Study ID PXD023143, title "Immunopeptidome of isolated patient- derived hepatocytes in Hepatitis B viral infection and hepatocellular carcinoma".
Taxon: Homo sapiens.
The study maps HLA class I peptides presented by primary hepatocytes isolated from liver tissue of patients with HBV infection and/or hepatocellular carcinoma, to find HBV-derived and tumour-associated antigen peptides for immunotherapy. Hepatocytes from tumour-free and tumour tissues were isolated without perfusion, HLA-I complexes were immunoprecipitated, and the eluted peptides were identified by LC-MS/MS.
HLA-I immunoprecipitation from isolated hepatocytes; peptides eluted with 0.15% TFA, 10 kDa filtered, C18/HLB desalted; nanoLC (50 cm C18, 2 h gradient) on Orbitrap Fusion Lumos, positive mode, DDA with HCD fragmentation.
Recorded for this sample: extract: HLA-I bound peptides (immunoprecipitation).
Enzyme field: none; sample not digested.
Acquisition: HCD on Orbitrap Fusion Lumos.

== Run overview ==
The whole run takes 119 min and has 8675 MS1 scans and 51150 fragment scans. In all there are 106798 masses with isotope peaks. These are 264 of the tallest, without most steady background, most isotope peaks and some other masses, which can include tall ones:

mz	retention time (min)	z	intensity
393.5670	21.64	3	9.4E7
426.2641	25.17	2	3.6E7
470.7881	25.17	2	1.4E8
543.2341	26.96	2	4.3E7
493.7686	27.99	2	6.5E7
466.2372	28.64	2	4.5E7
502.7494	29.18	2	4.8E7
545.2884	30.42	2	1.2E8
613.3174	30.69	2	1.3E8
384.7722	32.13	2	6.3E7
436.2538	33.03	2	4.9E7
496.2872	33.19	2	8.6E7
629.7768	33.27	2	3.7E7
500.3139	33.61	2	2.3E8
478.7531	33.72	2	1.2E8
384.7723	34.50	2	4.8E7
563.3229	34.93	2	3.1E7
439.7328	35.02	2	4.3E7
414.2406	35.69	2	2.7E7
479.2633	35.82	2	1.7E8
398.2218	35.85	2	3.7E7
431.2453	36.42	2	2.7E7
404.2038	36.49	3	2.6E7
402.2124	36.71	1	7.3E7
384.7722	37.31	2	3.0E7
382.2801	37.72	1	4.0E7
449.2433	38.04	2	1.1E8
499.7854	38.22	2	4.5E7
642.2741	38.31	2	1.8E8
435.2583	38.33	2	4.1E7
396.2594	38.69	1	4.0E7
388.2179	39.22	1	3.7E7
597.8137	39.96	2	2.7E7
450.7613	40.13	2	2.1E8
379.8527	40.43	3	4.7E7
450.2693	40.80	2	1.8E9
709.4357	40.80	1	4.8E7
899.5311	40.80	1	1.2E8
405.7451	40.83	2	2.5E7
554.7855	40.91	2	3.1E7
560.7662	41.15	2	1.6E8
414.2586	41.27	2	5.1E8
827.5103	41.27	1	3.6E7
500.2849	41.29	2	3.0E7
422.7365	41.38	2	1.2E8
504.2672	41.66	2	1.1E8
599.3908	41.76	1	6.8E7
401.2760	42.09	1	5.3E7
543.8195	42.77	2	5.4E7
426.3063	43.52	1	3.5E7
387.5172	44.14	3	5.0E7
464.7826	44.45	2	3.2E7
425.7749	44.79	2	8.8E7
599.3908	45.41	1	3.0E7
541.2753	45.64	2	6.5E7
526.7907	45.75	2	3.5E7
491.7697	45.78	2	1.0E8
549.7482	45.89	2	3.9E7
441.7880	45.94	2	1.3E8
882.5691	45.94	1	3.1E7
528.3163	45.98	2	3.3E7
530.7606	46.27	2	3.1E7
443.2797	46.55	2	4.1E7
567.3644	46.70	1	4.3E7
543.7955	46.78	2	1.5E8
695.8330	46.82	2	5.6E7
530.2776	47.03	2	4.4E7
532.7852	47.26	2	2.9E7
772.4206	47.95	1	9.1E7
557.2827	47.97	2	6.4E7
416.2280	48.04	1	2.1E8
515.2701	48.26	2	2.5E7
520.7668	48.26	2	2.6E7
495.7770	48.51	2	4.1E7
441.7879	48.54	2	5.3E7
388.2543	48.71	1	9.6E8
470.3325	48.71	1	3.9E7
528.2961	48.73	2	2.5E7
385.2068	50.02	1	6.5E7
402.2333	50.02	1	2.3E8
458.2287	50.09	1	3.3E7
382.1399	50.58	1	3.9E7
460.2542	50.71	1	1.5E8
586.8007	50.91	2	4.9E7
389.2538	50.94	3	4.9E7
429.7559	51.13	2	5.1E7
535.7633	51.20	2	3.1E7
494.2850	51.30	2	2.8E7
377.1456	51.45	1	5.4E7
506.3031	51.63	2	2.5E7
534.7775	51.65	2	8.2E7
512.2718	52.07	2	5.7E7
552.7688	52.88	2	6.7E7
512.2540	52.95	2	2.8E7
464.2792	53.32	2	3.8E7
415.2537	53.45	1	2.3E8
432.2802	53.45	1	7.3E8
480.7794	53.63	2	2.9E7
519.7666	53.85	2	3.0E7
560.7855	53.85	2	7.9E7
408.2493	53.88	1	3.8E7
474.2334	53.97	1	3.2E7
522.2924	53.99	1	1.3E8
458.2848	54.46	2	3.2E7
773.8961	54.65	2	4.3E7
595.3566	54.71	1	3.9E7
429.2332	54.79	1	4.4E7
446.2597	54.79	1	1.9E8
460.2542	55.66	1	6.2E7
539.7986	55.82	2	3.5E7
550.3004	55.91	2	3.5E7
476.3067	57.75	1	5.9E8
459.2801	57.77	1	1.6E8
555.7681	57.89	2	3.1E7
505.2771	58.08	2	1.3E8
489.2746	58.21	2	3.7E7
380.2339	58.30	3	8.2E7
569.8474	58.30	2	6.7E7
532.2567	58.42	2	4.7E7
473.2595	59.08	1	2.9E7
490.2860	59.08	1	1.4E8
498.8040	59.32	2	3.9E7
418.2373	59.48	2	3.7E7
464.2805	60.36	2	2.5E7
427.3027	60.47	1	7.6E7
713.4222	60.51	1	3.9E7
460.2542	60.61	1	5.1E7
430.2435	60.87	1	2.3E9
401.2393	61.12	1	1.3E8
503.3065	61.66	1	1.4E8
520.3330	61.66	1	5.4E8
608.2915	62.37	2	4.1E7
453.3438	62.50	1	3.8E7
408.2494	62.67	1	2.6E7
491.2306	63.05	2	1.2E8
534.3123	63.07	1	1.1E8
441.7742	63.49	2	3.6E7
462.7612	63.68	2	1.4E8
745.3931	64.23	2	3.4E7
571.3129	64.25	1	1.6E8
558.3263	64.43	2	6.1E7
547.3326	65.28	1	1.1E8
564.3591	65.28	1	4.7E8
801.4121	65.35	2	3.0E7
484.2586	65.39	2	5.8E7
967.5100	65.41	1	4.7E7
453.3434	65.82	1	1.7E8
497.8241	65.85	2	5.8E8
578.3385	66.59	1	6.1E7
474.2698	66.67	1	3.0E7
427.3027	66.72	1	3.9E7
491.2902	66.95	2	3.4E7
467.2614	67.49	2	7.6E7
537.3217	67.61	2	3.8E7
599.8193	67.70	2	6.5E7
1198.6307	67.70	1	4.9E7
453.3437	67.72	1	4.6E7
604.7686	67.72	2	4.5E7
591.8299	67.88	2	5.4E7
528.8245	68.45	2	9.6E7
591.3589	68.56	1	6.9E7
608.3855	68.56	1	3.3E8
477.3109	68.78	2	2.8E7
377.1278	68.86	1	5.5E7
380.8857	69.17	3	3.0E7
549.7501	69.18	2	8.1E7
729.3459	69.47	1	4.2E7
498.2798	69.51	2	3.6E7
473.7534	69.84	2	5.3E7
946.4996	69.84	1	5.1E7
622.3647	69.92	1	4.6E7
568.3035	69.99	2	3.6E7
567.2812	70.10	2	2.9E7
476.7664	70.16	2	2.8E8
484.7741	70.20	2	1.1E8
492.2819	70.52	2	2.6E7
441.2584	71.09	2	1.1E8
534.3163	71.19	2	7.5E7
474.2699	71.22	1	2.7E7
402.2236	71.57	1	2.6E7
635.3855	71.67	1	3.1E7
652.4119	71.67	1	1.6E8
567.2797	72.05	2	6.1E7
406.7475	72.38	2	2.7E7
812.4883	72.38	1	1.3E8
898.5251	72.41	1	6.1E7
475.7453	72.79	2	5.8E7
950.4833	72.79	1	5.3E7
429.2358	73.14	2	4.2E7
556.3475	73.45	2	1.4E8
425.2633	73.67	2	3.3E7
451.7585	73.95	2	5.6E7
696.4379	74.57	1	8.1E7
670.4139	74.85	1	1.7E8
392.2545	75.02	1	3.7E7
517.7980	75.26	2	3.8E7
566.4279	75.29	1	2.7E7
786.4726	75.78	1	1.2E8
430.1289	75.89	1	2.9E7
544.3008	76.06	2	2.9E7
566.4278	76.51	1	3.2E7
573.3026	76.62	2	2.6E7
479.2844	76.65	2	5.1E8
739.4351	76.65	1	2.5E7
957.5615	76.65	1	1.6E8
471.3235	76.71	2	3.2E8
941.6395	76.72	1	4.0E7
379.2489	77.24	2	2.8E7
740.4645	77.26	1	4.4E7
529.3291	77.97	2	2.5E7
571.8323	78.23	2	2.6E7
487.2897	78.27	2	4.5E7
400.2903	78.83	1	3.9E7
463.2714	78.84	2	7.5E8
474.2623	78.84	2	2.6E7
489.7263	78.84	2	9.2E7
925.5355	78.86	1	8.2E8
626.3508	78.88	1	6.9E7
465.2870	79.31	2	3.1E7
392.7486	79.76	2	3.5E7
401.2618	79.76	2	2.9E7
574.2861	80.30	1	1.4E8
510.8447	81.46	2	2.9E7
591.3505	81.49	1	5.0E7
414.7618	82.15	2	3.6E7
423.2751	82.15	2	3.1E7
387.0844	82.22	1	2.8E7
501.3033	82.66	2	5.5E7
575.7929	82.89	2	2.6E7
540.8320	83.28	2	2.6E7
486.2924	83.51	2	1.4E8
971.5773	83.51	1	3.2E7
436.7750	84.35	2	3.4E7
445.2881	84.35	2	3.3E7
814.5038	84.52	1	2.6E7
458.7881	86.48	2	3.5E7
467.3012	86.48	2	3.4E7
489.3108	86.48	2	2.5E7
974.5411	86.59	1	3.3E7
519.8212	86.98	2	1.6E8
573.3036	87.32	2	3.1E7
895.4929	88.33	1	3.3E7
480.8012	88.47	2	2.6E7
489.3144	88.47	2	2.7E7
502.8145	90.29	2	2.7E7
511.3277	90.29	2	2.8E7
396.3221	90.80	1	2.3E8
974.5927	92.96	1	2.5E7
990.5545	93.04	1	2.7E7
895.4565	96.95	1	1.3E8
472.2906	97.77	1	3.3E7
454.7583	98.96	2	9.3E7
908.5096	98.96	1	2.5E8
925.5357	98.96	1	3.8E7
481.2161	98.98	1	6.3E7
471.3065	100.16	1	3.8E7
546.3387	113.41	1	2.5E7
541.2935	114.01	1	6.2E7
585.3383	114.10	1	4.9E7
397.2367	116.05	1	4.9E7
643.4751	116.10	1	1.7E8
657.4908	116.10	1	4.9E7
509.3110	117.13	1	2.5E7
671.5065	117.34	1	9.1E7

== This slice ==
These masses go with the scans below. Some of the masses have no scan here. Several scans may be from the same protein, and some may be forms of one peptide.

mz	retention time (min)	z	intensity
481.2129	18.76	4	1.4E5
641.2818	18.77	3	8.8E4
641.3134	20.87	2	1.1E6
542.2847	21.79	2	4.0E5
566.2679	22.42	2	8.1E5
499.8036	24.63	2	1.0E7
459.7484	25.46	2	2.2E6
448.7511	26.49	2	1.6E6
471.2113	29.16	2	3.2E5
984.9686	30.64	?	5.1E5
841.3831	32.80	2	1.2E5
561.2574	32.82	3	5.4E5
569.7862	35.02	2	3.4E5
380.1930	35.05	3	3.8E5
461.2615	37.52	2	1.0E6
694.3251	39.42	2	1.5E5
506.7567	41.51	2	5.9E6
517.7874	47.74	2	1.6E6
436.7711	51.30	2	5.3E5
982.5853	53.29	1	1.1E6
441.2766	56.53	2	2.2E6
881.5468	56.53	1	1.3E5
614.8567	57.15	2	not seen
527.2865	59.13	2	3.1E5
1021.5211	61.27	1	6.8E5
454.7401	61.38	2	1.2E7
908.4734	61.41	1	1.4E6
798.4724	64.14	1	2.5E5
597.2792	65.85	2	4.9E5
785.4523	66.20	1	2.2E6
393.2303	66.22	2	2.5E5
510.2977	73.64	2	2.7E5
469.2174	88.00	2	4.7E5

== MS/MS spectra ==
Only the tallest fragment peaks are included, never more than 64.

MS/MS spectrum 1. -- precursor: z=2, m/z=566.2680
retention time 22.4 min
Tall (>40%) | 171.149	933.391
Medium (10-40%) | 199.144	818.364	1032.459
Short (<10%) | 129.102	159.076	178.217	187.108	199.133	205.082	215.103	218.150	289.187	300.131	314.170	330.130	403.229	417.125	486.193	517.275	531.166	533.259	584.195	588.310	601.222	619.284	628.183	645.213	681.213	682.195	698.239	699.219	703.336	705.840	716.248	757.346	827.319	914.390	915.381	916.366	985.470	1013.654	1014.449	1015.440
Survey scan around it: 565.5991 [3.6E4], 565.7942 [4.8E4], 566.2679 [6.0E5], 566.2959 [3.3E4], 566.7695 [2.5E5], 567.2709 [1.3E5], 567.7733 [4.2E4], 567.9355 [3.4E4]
Fragment ions: y2+ at 218.150, y3+ at 289.187, y4+ at 403.229, y5+ at 517.275, y6+ at 588.310, y7+ at 703.336, y8+ at 818.364, y9+ at 933.391, y10+ at 1032.459, b2+ at 199.144, b3+ at 314.170, b9+ at 914.390, y9-H2O+ at 915.381, y9-NH3+ at 916.366, y10-H2O+ at 1014.449, y10-NH3+ at 1015.440, a2+ at 171.149, int(VD-CO) at 187.108, int(VD) at 215.103, int(ANN) at 300.131, int(VDD) at 330.130, int(DDDA) at 417.125
Ranked matches:
  VVDDDANNAKA [0.99]

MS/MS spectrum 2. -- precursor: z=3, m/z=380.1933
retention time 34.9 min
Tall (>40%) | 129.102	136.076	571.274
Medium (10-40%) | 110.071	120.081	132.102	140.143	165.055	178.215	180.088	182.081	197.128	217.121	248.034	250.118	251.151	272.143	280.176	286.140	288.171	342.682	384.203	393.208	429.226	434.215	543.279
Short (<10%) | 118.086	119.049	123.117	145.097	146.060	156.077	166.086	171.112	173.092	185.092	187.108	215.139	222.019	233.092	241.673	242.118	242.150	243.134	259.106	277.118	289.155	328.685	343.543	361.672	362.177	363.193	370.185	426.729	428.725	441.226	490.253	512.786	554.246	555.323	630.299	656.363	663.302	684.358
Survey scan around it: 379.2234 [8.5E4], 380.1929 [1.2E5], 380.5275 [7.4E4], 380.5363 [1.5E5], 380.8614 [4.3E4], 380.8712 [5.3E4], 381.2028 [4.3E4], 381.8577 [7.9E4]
Fragment ions: y1+ at 182.081, b3+ at 434.215, b4+ at 571.274, b4++ at 286.140, b5+ at 684.358, b5++ at 342.682, b6++ at 393.208, b7++ at 428.725, b4-NH3+ at 554.246, b6-H2O++ at 384.203, a4+ at 543.279, a5+ at 656.363, Imm-H at 110.071, Imm-Y at 136.076
Ranked matches:
  RYNHITATY [0.99]

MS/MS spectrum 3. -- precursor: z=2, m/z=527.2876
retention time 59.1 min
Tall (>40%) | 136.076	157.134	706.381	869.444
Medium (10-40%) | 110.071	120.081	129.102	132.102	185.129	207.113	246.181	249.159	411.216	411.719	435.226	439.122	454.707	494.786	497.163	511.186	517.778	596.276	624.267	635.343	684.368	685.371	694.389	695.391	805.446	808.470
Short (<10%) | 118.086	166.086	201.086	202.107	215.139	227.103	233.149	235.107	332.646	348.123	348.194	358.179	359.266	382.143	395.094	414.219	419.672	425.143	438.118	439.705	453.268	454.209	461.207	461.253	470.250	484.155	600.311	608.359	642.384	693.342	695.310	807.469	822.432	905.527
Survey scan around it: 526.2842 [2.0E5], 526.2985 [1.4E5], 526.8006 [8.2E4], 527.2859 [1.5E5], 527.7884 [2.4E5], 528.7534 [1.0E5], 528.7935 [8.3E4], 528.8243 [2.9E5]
Fragment ions: y1+ at 118.086, y2+ at 246.181, y3+ at 359.266, y5+ at 635.343, y6+ at 706.381, y7+ at 869.444, y7++ at 435.226, b2+ at 185.129, b3+ at 348.194, b6+ at 695.310, y6-CH4SO+ at 642.384, y7-CH4SO+ at 805.446, a2+ at 157.134, int(AM[+15.9949]E) at 348.123, int(YAM[+15.9949]) at 382.143, int(AM[+15.9949]EI) at 461.207, int(YAM[+15.9949]E) at 511.186, Imm-Y at 136.076
Ranked matches:
  ALYAM[+15.9949]EIKV [0.99]

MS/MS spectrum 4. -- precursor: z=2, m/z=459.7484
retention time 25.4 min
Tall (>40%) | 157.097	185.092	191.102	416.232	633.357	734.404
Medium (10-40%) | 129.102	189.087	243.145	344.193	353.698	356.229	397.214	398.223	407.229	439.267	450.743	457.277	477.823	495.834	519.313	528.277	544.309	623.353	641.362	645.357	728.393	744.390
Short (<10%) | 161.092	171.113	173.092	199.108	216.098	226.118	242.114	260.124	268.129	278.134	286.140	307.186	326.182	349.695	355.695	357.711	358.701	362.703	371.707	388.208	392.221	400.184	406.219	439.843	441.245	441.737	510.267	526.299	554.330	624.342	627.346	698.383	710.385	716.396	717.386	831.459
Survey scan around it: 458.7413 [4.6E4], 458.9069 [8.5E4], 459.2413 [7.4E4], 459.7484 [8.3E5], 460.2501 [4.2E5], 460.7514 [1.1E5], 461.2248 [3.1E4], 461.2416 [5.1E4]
Fragment ions: y2+ at 191.102, y3+ at 278.134, y5+ at 519.313, y6+ at 633.357, y7+ at 734.404, y8+ at 831.459, y8++ at 416.232, b2+ at 185.092, b3+ at 286.140, b4+ at 400.184, b5+ at 528.277, b6+ at 641.362, b7+ at 728.393, y2-H2O+ at 173.092, y3-H2O+ at 260.124, y7-H2O+ at 716.396, y7-H2O++ at 358.701, y8-H2O++ at 407.229, b3-H2O+ at 268.129, b5-H2O+ at 510.267, b6-H2O+ at 623.353, b7-H2O+ at 710.385, b7-H2O++ at 355.695, b8-H2O++ at 406.219, a2+ at 157.097, p-H2O++ at 450.743, int(ST-CO) at 161.092, int(PT-CO) at 171.113, int(ST) at 189.087, int(PT) at 199.108, int(TN) at 216.098, int(NK) at 243.145, int(TNK-H2O) at 326.182, int(TNK) at 344.193, int(NKI) at 356.229, int(PTNK) at 441.245, int(TNKI) at 457.277, int(PTNKI) at 554.330
Ranked matches:
  SPTNKISTA [0.99]

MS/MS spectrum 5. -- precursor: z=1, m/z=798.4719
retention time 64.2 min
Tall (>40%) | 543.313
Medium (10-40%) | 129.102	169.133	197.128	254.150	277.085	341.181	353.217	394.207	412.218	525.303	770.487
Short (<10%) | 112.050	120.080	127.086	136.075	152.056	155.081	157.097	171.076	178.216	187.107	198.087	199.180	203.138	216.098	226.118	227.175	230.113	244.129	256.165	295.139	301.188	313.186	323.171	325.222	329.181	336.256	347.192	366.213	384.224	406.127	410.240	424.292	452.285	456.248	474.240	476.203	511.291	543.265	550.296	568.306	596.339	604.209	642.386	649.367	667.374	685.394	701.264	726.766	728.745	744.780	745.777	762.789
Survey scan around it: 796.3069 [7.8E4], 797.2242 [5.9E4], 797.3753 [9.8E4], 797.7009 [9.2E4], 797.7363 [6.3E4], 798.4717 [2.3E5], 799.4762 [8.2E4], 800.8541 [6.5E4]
Fragment ions: y2+ at 203.138, y4+ at 347.192, y6+ at 543.313, y7+ at 642.386, b2+ at 157.097, b3+ at 256.165, b4+ at 353.217, b5+ at 452.285, b7+ at 596.339, b8+ at 667.374, y4-H2O+ at 329.181, y6-H2O+ at 525.303, b8-H2O+ at 649.367, a2+ at 129.102, a4+ at 325.222, a5+ at 424.292, int(GSA-H2O) at 198.087, int(GSA) at 216.098, int(VGS-H2O) at 226.118, int(VGS) at 244.129, int(GVP) at 254.150, int(PVGS) at 341.181, int(PVGSA) at 412.218
Ranked matches:
  VGVPVGSAL [0.99]

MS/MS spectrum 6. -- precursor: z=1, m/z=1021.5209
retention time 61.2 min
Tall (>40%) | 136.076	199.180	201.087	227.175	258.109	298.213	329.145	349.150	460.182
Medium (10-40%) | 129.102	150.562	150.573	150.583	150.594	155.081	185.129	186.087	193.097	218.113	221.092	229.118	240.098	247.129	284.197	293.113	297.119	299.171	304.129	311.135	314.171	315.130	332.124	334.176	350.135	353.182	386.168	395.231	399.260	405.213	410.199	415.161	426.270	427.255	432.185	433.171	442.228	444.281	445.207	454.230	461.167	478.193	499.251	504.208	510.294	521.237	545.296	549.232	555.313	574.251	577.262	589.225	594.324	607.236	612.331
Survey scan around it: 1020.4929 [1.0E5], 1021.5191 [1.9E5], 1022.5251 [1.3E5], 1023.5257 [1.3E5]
Fragment ions: y2+ at 247.129, b2+ at 227.175, b3+ at 298.213, b4+ at 427.255, b5+ at 555.313, b6+ at 612.331, y2-H2O+ at 229.118, y5-H2O+ at 577.262, b6-H2O+ at 594.324, a2+ at 199.180, a4+ at 399.260, int(EQG-H2O) at 297.119, int(AEQ-H2O) at 311.135, int(LAE) at 314.171, int(EQG) at 315.130, int(AEQ) at 329.145, int(GYE-H2O) at 332.124, int(QGY) at 349.150, int(GYE) at 350.135, int(AEQG) at 386.168, int(LAEQ) at 442.228, int(EQGY) at 478.193, Imm-Y at 136.076
Ranked matches:
  LLAEQGYEV [0.99]

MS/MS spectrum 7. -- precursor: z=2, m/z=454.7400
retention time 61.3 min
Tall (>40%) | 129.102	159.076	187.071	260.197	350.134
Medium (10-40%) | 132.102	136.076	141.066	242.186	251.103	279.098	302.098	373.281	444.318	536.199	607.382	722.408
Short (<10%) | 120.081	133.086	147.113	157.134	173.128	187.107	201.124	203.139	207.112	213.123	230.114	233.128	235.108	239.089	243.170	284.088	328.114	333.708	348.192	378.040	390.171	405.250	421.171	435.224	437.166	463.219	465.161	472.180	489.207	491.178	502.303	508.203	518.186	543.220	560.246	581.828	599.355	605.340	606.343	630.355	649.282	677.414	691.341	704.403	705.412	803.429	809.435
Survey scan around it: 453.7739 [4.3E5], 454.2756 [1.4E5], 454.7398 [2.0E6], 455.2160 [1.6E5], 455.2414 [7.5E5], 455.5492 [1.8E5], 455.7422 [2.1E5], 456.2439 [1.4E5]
Fragment ions: y1+ at 132.102, y2+ at 260.197, y3+ at 373.281, y4+ at 444.318, y5+ at 607.382, y6+ at 722.408, b2+ at 187.071, b3+ at 302.098, b4+ at 465.161, b5+ at 536.199, b6+ at 649.282, y2-H2O+ at 242.186, y2-NH3+ at 243.170, y6-H2O+ at 704.403, b3-H2O+ at 284.088, b5-H2O+ at 518.186, a2+ at 159.076, a4+ at 437.166, a5+ at 508.203, int(YA-CO) at 207.112, int(YA) at 235.108, int(DY-CO) at 251.103, int(DY) at 279.098, int(YAI) at 348.192, int(ADY) at 350.134, int(ADYA) at 421.171, int(DYAI) at 463.219, Imm-Y at 136.076
Ranked matches:
  DADYAIKI [0.99]

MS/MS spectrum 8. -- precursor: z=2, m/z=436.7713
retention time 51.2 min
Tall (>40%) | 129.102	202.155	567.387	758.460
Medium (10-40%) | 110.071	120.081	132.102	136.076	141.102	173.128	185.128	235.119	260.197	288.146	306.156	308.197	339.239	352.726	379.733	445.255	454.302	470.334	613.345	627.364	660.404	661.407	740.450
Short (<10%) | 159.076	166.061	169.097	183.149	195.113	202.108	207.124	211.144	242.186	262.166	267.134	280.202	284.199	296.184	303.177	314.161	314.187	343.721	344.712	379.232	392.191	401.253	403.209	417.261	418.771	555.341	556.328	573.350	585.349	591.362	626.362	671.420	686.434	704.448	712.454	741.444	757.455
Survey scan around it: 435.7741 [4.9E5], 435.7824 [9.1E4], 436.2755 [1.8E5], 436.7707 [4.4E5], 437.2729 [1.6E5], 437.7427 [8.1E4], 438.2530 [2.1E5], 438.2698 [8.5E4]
Fragment ions: y1+ at 132.102, y2+ at 260.197, y4+ at 470.334, y5+ at 567.387, y5++ at 284.199, y6+ at 704.448, y6++ at 352.726, y7++ at 401.253, b2+ at 169.097, b3+ at 306.156, b4+ at 403.209, b4++ at 202.108, b6+ at 613.345, b7+ at 741.444, y2-H2O+ at 242.186, b3-H2O+ at 288.146, a2+ at 141.102, a6+ at 585.349, int(PPL) at 308.197, int(PLK) at 339.239, int(HPPL) at 445.255, Imm-H at 110.071
Ranked matches:
  APHPPLKI [0.99]

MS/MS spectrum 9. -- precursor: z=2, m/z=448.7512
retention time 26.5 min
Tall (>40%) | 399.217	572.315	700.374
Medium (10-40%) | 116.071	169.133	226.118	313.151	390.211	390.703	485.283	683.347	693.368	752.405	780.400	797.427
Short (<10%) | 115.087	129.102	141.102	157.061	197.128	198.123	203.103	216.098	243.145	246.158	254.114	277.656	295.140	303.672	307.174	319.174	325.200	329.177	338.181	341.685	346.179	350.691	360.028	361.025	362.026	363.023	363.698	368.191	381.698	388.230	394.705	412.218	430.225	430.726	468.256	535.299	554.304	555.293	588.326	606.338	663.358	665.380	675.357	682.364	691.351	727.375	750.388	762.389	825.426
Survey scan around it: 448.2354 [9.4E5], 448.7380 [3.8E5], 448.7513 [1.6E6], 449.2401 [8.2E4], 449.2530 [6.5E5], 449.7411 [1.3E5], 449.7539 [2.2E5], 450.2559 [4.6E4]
Fragment ions: y4+ at 388.230, y5+ at 485.283, y5++ at 243.145, y6+ at 572.315, y7+ at 700.374, y7++ at 350.691, y8+ at 797.427, y8++ at 399.217, b2+ at 197.128, b4+ at 412.218, y5-NH3+ at 468.256, y6-H2O+ at 554.304, y6-NH3+ at 555.293, y6-H2O++ at 277.656, y7-H2O+ at 682.364, y7-NH3+ at 683.347, y7-H2O++ at 341.685, y8-NH3+ at 780.400, y8-H2O++ at 390.211, y8-NH3++ at 390.703, b3-H2O+ at 307.174, a2+ at 169.133, int(PQ-CO) at 198.123, int(QS) at 216.098, int(PQ) at 226.118, int(PQS-H2O) at 295.140, int(PQS) at 313.151, int(PAR) at 325.200
Ranked matches:
  VPQSPARAA [0.99]

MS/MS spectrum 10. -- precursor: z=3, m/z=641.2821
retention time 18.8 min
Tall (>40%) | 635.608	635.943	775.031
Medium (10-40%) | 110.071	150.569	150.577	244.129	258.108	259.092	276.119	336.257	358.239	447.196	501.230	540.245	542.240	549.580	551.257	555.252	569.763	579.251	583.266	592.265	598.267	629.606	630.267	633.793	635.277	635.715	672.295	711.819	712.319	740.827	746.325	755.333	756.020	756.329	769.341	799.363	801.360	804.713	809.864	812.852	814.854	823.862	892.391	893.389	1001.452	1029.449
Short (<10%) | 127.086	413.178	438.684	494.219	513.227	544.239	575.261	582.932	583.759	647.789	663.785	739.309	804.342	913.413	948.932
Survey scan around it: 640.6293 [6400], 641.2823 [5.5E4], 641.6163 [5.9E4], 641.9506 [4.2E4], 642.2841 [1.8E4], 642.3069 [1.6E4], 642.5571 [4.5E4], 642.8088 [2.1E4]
Fragment ions: y2+ at 276.119, y3+ at 413.178, y6+ at 756.329, y7+ at 893.389, y7++ at 447.196, y9++ at 544.239, y12++ at 672.295, y13++ at 740.827, y14++ at 769.341, y15++ at 812.852, y15+++ at 542.240, y16+++ at 575.261, b6+ at 579.251, b10+ at 892.391, b11+ at 1029.449, b12++ at 583.759, b13++ at 647.789, b14++ at 711.819, b15++ at 755.333, b16++ at 823.862, y2-H2O+ at 258.108, y2-NH3+ at 259.092, y6-NH3+ at 739.309, y7-NH3++ at 438.684, y12-NH3++ at 663.785, y15-NH3++ at 804.342, b8-H2O+ at 746.325, b16-H2O++ at 814.854, a6+ at 551.257, a11+ at 1001.452, p-H2O+++ at 635.277, p-NH3+++ at 635.608, int(VSG) at 244.129, Imm-H at 110.071, p-NH3+++ M+1 at 635.943, b14++ M+1 at 712.319
Ranked matches:
  [-17.0265]-QSVSGHGQAGHHQQSHQE [0.99]

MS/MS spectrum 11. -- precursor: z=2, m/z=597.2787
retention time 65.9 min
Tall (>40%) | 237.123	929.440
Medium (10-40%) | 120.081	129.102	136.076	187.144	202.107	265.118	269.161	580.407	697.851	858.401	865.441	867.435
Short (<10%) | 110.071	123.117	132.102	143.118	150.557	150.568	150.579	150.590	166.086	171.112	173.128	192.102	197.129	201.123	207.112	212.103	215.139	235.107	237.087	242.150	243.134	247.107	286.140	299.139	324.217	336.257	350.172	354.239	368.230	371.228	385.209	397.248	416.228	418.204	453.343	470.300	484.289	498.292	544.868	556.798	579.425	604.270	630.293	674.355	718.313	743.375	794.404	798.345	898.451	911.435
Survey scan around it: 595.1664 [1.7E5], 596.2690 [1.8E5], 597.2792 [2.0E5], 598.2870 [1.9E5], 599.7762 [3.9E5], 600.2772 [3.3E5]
Fragment ions: y1+ at 132.102, y2+ at 269.161, y3+ at 368.230, y5+ at 630.293, y6+ at 743.375, y7+ at 858.401, y8+ at 929.440, b2+ at 265.118, y7-CH4SO+ at 794.404, y8-CH4SO+ at 865.441, y8-H2O+ at 911.435, b2-H2O+ at 247.107, a2+ at 237.123, int(YA-CO) at 207.112, int(YA) at 235.107, Imm-H at 110.071, Imm-Y at 136.076
Ranked matches:
  TYADLDM[+15.9949]VHL [0.99]

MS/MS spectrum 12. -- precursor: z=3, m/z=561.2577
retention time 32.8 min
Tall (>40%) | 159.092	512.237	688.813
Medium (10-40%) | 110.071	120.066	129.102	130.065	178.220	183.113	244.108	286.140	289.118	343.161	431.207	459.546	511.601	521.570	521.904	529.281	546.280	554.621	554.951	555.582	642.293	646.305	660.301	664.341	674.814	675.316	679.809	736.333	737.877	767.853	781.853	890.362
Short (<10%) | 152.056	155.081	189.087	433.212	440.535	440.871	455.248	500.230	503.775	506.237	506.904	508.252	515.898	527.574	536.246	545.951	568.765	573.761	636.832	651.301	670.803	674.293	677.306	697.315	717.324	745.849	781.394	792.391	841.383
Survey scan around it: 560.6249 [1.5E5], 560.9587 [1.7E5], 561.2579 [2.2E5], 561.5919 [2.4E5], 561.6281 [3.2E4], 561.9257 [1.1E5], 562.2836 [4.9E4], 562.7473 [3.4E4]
Fragment ions: y1+ at 120.066, y4+ at 500.230, y6+ at 674.293, y8+ at 890.362, y10++ at 573.761, y11++ at 642.293, y13++ at 736.333, b5+ at 536.246, b6+ at 664.341, b7+ at 792.391, b12++ at 660.301, b13++ at 688.813, b14++ at 781.853, b12-H2O++ at 651.301, b13-H2O++ at 679.809, a2+ at 183.113, a5+ at 508.252, p-NH3+++ at 555.582, p++ at 841.383, int(ST) at 189.087, int(GW) at 244.108, Imm-H at 110.071, Imm-W at 159.092
Ranked matches:
  [-17.0265]-QVSTHKQSESSHGWT [0.99]

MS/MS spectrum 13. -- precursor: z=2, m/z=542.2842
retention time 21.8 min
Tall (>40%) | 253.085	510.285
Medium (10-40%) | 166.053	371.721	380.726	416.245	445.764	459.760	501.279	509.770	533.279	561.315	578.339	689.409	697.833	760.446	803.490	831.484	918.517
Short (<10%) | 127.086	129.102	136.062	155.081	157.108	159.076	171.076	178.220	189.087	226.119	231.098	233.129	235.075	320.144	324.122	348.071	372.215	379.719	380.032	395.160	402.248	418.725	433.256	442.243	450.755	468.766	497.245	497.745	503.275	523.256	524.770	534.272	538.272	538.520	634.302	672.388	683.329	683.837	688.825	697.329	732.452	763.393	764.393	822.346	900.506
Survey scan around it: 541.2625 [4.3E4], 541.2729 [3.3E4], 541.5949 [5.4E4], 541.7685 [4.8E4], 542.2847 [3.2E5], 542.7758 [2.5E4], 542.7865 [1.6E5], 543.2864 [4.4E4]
Fragment ions: y1+ at 166.053, y2+ at 253.085, y3+ at 324.122, y4+ at 395.160, y5+ at 523.256, y7+ at 764.393, b3+ at 433.256, b4+ at 561.315, b5+ at 689.409, b6+ at 760.446, b6++ at 380.726, b7+ at 831.484, b7++ at 416.245, b8+ at 918.517, b8++ at 459.760, y2-CH4SO+ at 189.087, y2-H2O+ at 235.075, b5-NH3+ at 672.388, b6-H2O++ at 371.721, b6-NH3++ at 372.215, b8-H2O+ at 900.506, b8-H2O++ at 450.755, a6+ at 732.452, a7+ at 803.490, p-CH4SO++ at 510.285, p-H2O++ at 533.279, int(AS) at 159.076
Ranked matches:
  RYLQKAASM[+15.9949] [0.99]

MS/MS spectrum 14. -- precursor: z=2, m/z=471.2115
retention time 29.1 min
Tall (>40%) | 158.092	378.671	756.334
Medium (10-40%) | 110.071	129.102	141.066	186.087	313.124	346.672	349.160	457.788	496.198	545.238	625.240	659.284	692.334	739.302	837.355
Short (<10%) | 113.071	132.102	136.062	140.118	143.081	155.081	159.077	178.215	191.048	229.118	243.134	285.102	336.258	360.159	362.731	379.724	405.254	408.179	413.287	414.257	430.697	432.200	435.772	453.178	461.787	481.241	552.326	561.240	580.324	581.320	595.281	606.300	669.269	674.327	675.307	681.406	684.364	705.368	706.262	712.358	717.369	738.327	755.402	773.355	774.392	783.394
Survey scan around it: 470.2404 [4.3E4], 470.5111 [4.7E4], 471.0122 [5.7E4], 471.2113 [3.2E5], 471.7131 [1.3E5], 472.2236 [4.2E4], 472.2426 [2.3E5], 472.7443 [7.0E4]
Fragment ions: y1+ at 132.102, y3+ at 408.179, y4+ at 545.238, y5+ at 659.284, y6+ at 756.334, y6++ at 378.671, b2+ at 186.087, y2-H2O+ at 243.134, y4-CH4SO+ at 481.241, y5-CH4SO+ at 595.281, y6-CH4SO+ at 692.334, y6-H2O+ at 738.327, y6-NH3+ at 739.302, y6-CH4SO++ at 346.672, a2+ at 158.092, int(HM[+15.9949]) at 285.102, int(PNH) at 349.160, int(PNHM[+15.9949]) at 496.198, int(PNHM[+15.9949]E) at 625.240, Imm-H at 110.071
Ranked matches:
  NAPNHM[+15.9949]EL [0.99]

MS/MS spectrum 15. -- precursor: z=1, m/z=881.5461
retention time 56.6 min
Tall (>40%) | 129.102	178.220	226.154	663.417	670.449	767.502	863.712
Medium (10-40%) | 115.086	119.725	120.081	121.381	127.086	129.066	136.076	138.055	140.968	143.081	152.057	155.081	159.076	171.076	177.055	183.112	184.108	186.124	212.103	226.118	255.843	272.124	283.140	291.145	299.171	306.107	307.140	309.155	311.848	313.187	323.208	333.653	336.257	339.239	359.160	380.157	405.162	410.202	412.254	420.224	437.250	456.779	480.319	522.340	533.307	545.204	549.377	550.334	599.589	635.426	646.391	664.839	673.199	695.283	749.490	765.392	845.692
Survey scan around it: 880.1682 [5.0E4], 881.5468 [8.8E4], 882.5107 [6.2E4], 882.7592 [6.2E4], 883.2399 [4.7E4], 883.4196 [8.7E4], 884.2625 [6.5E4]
Fragment ions: y6+ at 670.449, y7+ at 767.502, b2+ at 212.103, b3+ at 309.155, b4+ at 437.250, b5+ at 550.334, b6+ at 663.417, y7-H2O+ at 749.490, b4-NH3+ at 420.224, b5-NH3+ at 533.307, b6-NH3+ at 646.391, a2+ at 184.108, a5+ at 522.340, a6+ at 635.426, int(PPK) at 323.208, int(PKI) at 339.239, int(PPKIL) at 549.377
Ranked matches:
  NPPKILTV [0.99]

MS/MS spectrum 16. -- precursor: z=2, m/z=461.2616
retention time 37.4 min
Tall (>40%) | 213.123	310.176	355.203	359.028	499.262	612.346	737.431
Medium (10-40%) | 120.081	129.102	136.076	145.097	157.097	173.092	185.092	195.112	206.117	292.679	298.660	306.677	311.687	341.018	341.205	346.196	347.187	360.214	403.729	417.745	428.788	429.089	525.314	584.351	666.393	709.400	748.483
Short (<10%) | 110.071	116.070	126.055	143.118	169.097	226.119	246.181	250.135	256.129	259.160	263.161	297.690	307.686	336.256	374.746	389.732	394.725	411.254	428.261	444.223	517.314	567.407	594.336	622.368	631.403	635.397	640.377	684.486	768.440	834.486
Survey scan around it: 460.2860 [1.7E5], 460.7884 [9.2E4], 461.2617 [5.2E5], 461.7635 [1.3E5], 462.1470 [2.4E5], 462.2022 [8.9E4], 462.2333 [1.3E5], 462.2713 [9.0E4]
Fragment ions: y1+ at 116.070, y2+ at 213.123, y3+ at 310.176, y6+ at 666.393, y7+ at 737.431, y8+ at 834.486, y8++ at 417.745, b2+ at 185.092, b3+ at 256.129, b5+ at 499.262, b5++ at 250.135, b6+ at 612.346, b6++ at 306.677, b7+ at 709.400, b7++ at 355.203, b8++ at 403.729, y2-H2O+ at 195.112, y7-H2O++ at 360.214, b6-H2O+ at 594.336, b7-H2O++ at 346.196, b8-H2O++ at 394.725, a2+ at 157.097, a6+ at 584.351, int(PA) at 169.097, int(ASRI) at 428.261, int(PASRI) at 525.314, int(PASRIP) at 622.368
Ranked matches:
  SPASRIPPP [0.99]

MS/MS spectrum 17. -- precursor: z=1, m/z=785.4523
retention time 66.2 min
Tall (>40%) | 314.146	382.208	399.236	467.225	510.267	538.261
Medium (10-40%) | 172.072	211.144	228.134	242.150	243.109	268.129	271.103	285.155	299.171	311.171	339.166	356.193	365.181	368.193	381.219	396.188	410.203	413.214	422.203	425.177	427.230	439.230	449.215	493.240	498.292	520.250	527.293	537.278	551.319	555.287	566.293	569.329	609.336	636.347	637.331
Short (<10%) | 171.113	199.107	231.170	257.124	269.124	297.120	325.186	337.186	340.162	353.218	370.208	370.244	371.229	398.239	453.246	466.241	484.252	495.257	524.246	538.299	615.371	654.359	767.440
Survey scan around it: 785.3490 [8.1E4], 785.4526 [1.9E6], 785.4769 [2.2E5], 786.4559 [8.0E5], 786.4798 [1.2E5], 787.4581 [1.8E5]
Fragment ions: y2+ at 231.170, b3+ at 257.124, b4+ at 314.146, b5+ at 427.230, b6+ at 484.252, b7+ at 555.287, b8+ at 654.359, b4-NH3+ at 297.120, b5-NH3+ at 410.203, b6-H2O+ at 466.241, b6-NH3+ at 467.225, b7-H2O+ at 537.278, b7-NH3+ at 538.261, b8-H2O+ at 636.347, b8-NH3+ at 637.331, a5+ at 399.236, a7+ at 527.293, p-H2O+ at 767.440, int(GIG) at 228.134, int(IGA) at 242.150, int(ANG) at 243.109, int(NGI) at 285.155, int(GIGA) at 299.171, int(ANGI) at 356.193
Ranked matches:
  AANGIGAVL [0.90]

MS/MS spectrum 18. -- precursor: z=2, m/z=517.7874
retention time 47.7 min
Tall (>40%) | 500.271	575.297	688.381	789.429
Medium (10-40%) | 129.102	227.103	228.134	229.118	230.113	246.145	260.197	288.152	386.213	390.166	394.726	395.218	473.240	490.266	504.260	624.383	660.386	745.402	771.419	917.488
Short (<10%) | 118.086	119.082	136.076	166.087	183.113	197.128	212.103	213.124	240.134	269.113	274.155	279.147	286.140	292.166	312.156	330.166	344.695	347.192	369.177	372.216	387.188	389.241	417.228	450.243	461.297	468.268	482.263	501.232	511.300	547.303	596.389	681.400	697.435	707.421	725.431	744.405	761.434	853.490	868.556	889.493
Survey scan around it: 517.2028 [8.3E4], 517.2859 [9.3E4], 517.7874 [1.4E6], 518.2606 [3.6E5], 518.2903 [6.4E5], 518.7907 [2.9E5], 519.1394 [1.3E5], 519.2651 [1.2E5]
Fragment ions: y1+ at 118.086, y2+ at 246.145, y3+ at 347.192, b3+ at 417.228, b4+ at 504.260, b5+ at 575.297, b5++ at 288.152, b6+ at 688.381, b6++ at 344.695, b7+ at 789.429, b7++ at 395.218, b8+ at 917.488, y2-H2O+ at 228.134, y2-NH3+ at 229.118, y3-NH3+ at 330.166, b5-CH4SO+ at 511.300, b5-H2O++ at 279.147, b6-CH4SO+ at 624.383, b7-CH4SO+ at 725.431, b7-H2O+ at 771.419, b7-H2O++ at 386.213, b8-CH4SO+ at 853.490, b8-H2O++ at 450.243, a5+ at 547.303, a6+ at 660.386, a7+ at 761.434, a8+ at 889.493, int(TQ-H2O) at 212.103, int(TQ) at 230.113
Ranked matches:
  RLM[+15.9949]SALTQV [0.99]

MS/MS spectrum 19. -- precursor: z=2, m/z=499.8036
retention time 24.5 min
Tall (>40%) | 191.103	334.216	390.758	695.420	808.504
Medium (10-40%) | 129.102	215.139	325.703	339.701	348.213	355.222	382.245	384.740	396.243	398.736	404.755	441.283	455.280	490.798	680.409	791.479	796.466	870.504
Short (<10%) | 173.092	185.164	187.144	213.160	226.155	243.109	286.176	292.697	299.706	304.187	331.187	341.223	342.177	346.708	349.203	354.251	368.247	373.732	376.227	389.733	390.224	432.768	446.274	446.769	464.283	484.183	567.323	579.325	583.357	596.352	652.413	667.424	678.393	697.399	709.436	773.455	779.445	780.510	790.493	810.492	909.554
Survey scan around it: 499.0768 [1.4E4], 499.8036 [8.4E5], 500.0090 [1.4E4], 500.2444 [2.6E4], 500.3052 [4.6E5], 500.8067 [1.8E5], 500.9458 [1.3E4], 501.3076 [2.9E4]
Fragment ions: y2+ at 191.103, y3+ at 304.187, y7+ at 773.455, y8+ at 870.504, b2+ at 226.155, b3+ at 354.251, b5+ at 596.352, b6+ at 695.420, b6++ at 348.213, b7+ at 808.504, b7++ at 404.755, b8+ at 909.554, b8++ at 455.280, y2-H2O+ at 173.092, y3-H2O+ at 286.176, b5-NH3+ at 579.325, b6-NH3+ at 678.393, b6-NH3++ at 339.701, b7-H2O+ at 790.493, b7-NH3+ at 791.479, b7-NH3++ at 396.243, b8-H2O++ at 446.274, b8-NH3++ at 446.769, a6+ at 667.424, a7+ at 780.510, p-H2O++ at 490.798, int(VI-CO) at 185.164, int(IT-CO) at 187.144, int(VI) at 213.160, int(IT) at 215.139, int(NQ) at 243.109, int(NQV) at 342.177, int(PKNQV) at 567.323, int(PKNQVI) at 680.409
Ranked matches:
  KPKNQVITA [0.99]

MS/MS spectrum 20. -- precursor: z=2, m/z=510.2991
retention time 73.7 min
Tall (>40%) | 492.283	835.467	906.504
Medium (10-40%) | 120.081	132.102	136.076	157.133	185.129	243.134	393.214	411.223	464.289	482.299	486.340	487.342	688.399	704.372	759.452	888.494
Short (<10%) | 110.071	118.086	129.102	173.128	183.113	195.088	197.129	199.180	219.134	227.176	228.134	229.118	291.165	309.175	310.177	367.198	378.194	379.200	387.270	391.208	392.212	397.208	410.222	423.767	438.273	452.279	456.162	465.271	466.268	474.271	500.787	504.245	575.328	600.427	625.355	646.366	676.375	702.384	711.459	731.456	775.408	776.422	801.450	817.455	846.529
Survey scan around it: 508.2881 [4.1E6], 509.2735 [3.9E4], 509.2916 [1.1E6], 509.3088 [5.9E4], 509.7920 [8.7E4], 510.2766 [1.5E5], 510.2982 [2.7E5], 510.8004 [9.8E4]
Fragment ions: y1+ at 132.102, y6+ at 688.399, y7+ at 835.467, y8+ at 906.504, b2+ at 185.129, b5+ at 575.328, b6+ at 646.366, b7+ at 759.452, b8+ at 888.494, y2-H2O+ at 243.134, y7-H2O+ at 817.455, a2+ at 157.133, a7+ at 731.456, int(FSR) at 391.208, Imm-F at 120.081
Ranked matches:
  LAFSRALEL [0.99]

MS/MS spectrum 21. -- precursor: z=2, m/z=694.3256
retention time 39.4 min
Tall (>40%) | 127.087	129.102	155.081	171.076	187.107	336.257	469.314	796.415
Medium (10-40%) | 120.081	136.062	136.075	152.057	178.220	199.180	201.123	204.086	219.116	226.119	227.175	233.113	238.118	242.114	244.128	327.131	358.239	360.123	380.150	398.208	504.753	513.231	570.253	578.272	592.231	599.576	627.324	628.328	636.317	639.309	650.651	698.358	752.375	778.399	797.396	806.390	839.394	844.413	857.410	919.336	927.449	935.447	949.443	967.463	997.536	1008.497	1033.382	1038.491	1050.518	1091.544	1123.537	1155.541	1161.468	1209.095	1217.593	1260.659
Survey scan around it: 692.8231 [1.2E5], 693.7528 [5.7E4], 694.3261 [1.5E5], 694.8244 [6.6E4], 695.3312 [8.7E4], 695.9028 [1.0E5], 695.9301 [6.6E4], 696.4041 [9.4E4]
Fragment ions: y2+ at 233.113, y3+ at 380.150, y5+ at 592.231, y8+ at 919.336, y9+ at 1033.382, y10+ at 1161.468, b2+ at 227.175, b4+ at 469.314, b7+ at 796.415, b9+ at 1008.497, b9++ at 504.753, b10+ at 1155.541, b10++ at 578.272, b7-H2O+ at 778.399, b10-CH4SO+ at 1091.544, a2+ at 199.180, int(NPD) at 327.131, int(PDM[+15.9949]) at 360.123
Ranked matches:
  ILKNPDDPDM[+15.9949]VD [0.99]

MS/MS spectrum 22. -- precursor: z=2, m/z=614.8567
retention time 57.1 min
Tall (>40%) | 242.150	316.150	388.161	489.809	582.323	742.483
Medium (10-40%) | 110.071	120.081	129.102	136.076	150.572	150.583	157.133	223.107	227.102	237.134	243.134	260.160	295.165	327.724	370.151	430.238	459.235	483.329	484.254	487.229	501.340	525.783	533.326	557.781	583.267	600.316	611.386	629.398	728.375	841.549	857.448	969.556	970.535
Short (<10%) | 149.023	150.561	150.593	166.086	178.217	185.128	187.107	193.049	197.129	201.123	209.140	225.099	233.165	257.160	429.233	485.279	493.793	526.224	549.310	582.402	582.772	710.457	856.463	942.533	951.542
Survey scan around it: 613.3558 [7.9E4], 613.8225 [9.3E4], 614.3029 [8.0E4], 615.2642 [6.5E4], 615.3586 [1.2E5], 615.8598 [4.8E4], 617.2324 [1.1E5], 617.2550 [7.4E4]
Fragment ions: y2+ at 260.160, y4+ at 501.340, y5+ at 629.398, y6+ at 742.483, y7+ at 841.549, y8++ at 489.809, y9++ at 533.326, b3+ at 388.161, b4+ at 487.229, b5+ at 600.316, b6+ at 728.375, b7+ at 856.463, b8+ at 969.556, b8++ at 485.279, b9++ at 549.310, y2-H2O+ at 242.150, y2-NH3+ at 243.134, y4-H2O+ at 483.329, b3-H2O+ at 370.151, b8-H2O+ at 951.542, a2+ at 223.107, a4+ at 459.235, Imm-H at 110.071, Imm-Y at 136.076
Ranked matches:
  YSHVIQKLQL [0.99]

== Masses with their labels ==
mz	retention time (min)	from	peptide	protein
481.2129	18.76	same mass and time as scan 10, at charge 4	[-17.0265]-QSVSGHGQAGHHQQSHQE	FLG, a contaminant
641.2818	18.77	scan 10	[-17.0265]-QSVSGHGQAGHHQQSHQE	FLG, a contaminant
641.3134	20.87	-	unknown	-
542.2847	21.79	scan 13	RYLQKAASM[+15.9949]	SEL1L
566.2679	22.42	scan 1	VVDDDANNAKA	CD81
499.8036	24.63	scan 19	KPKNQVITA	BBS2
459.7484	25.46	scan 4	SPTNKISTA	YEATS2
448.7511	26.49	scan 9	VPQSPARAA	SNRK
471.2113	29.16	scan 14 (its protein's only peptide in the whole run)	NAPNHM[+15.9949]EL	CPLANE1 (rests on one peptide)
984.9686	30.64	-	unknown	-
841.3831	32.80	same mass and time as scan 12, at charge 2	[-17.0265]-QVSTHKQSESSHGWT	FLG, a contaminant
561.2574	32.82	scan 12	[-17.0265]-QVSTHKQSESSHGWT	FLG, a contaminant
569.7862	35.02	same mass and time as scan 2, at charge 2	RYNHITATY	SNRK
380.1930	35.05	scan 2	RYNHITATY	SNRK
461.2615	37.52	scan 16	SPASRIPPP	DENND4B
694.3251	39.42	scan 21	ILKNPDDPDM[+15.9949]VD	FLG, a contaminant
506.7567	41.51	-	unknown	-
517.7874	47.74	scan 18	RLM[+15.9949]SALTQV	RASAL2
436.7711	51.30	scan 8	APHPPLKI	OAZ1
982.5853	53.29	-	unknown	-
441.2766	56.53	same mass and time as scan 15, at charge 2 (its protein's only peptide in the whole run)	NPPKILTV	MORC4 (rests on one peptide)
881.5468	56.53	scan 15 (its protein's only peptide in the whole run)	NPPKILTV	MORC4 (rests on one peptide)
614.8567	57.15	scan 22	YSHVIQKLQL	SDS
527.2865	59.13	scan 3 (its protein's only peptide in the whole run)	ALYAM[+15.9949]EIKV	PALMD (rests on one peptide)
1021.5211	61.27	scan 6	LLAEQGYEV	SEL1L
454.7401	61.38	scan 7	DADYAIKI	SF3B4
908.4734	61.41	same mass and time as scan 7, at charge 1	DADYAIKI	SF3B4
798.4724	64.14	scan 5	VGVPVGSAL	YEATS2
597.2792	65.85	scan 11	TYADLDM[+15.9949]VHL	SIRPA
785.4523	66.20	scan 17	AANGIGAVL	CTR9
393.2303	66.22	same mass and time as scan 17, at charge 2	AANGIGAVL	CTR9
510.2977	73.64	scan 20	LAFSRALEL	CTR9
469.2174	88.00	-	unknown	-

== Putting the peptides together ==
- Scans 2 and 9: 2 peptides of SNF-related serine/threonine-protein kinase (SNRK, Q9NRH2). These scans cover residues 321-329 and 387-395 of its 765 residues.
- Scans 4 and 5: 2 peptides of YEATS domain-containing protein 2 (YEATS2, Q9ULM3). These scans cover residues 519-527 and 651-659 of its 1422 residues.
- Scans 6 and 13: 2 peptides of Protein sel-1 homolog 1 (SEL1L, Q9UBV2). These scans cover residues 208-216 and 580-588 of its 794 residues.
- Scans 10, 12 and 21: 3 peptides of Filaggrin (FLG, P20930), a common contaminant. These scans cover residues 44-55, 760-777 and 796-810 of its 4061 residues.
- Scans 17 and 20: 2 peptides of RNA polymerase-associated protein CTR9 homolog (CTR9, Q6PD62). These scans cover residues 219-227 and 649-657 of its 1173 residues.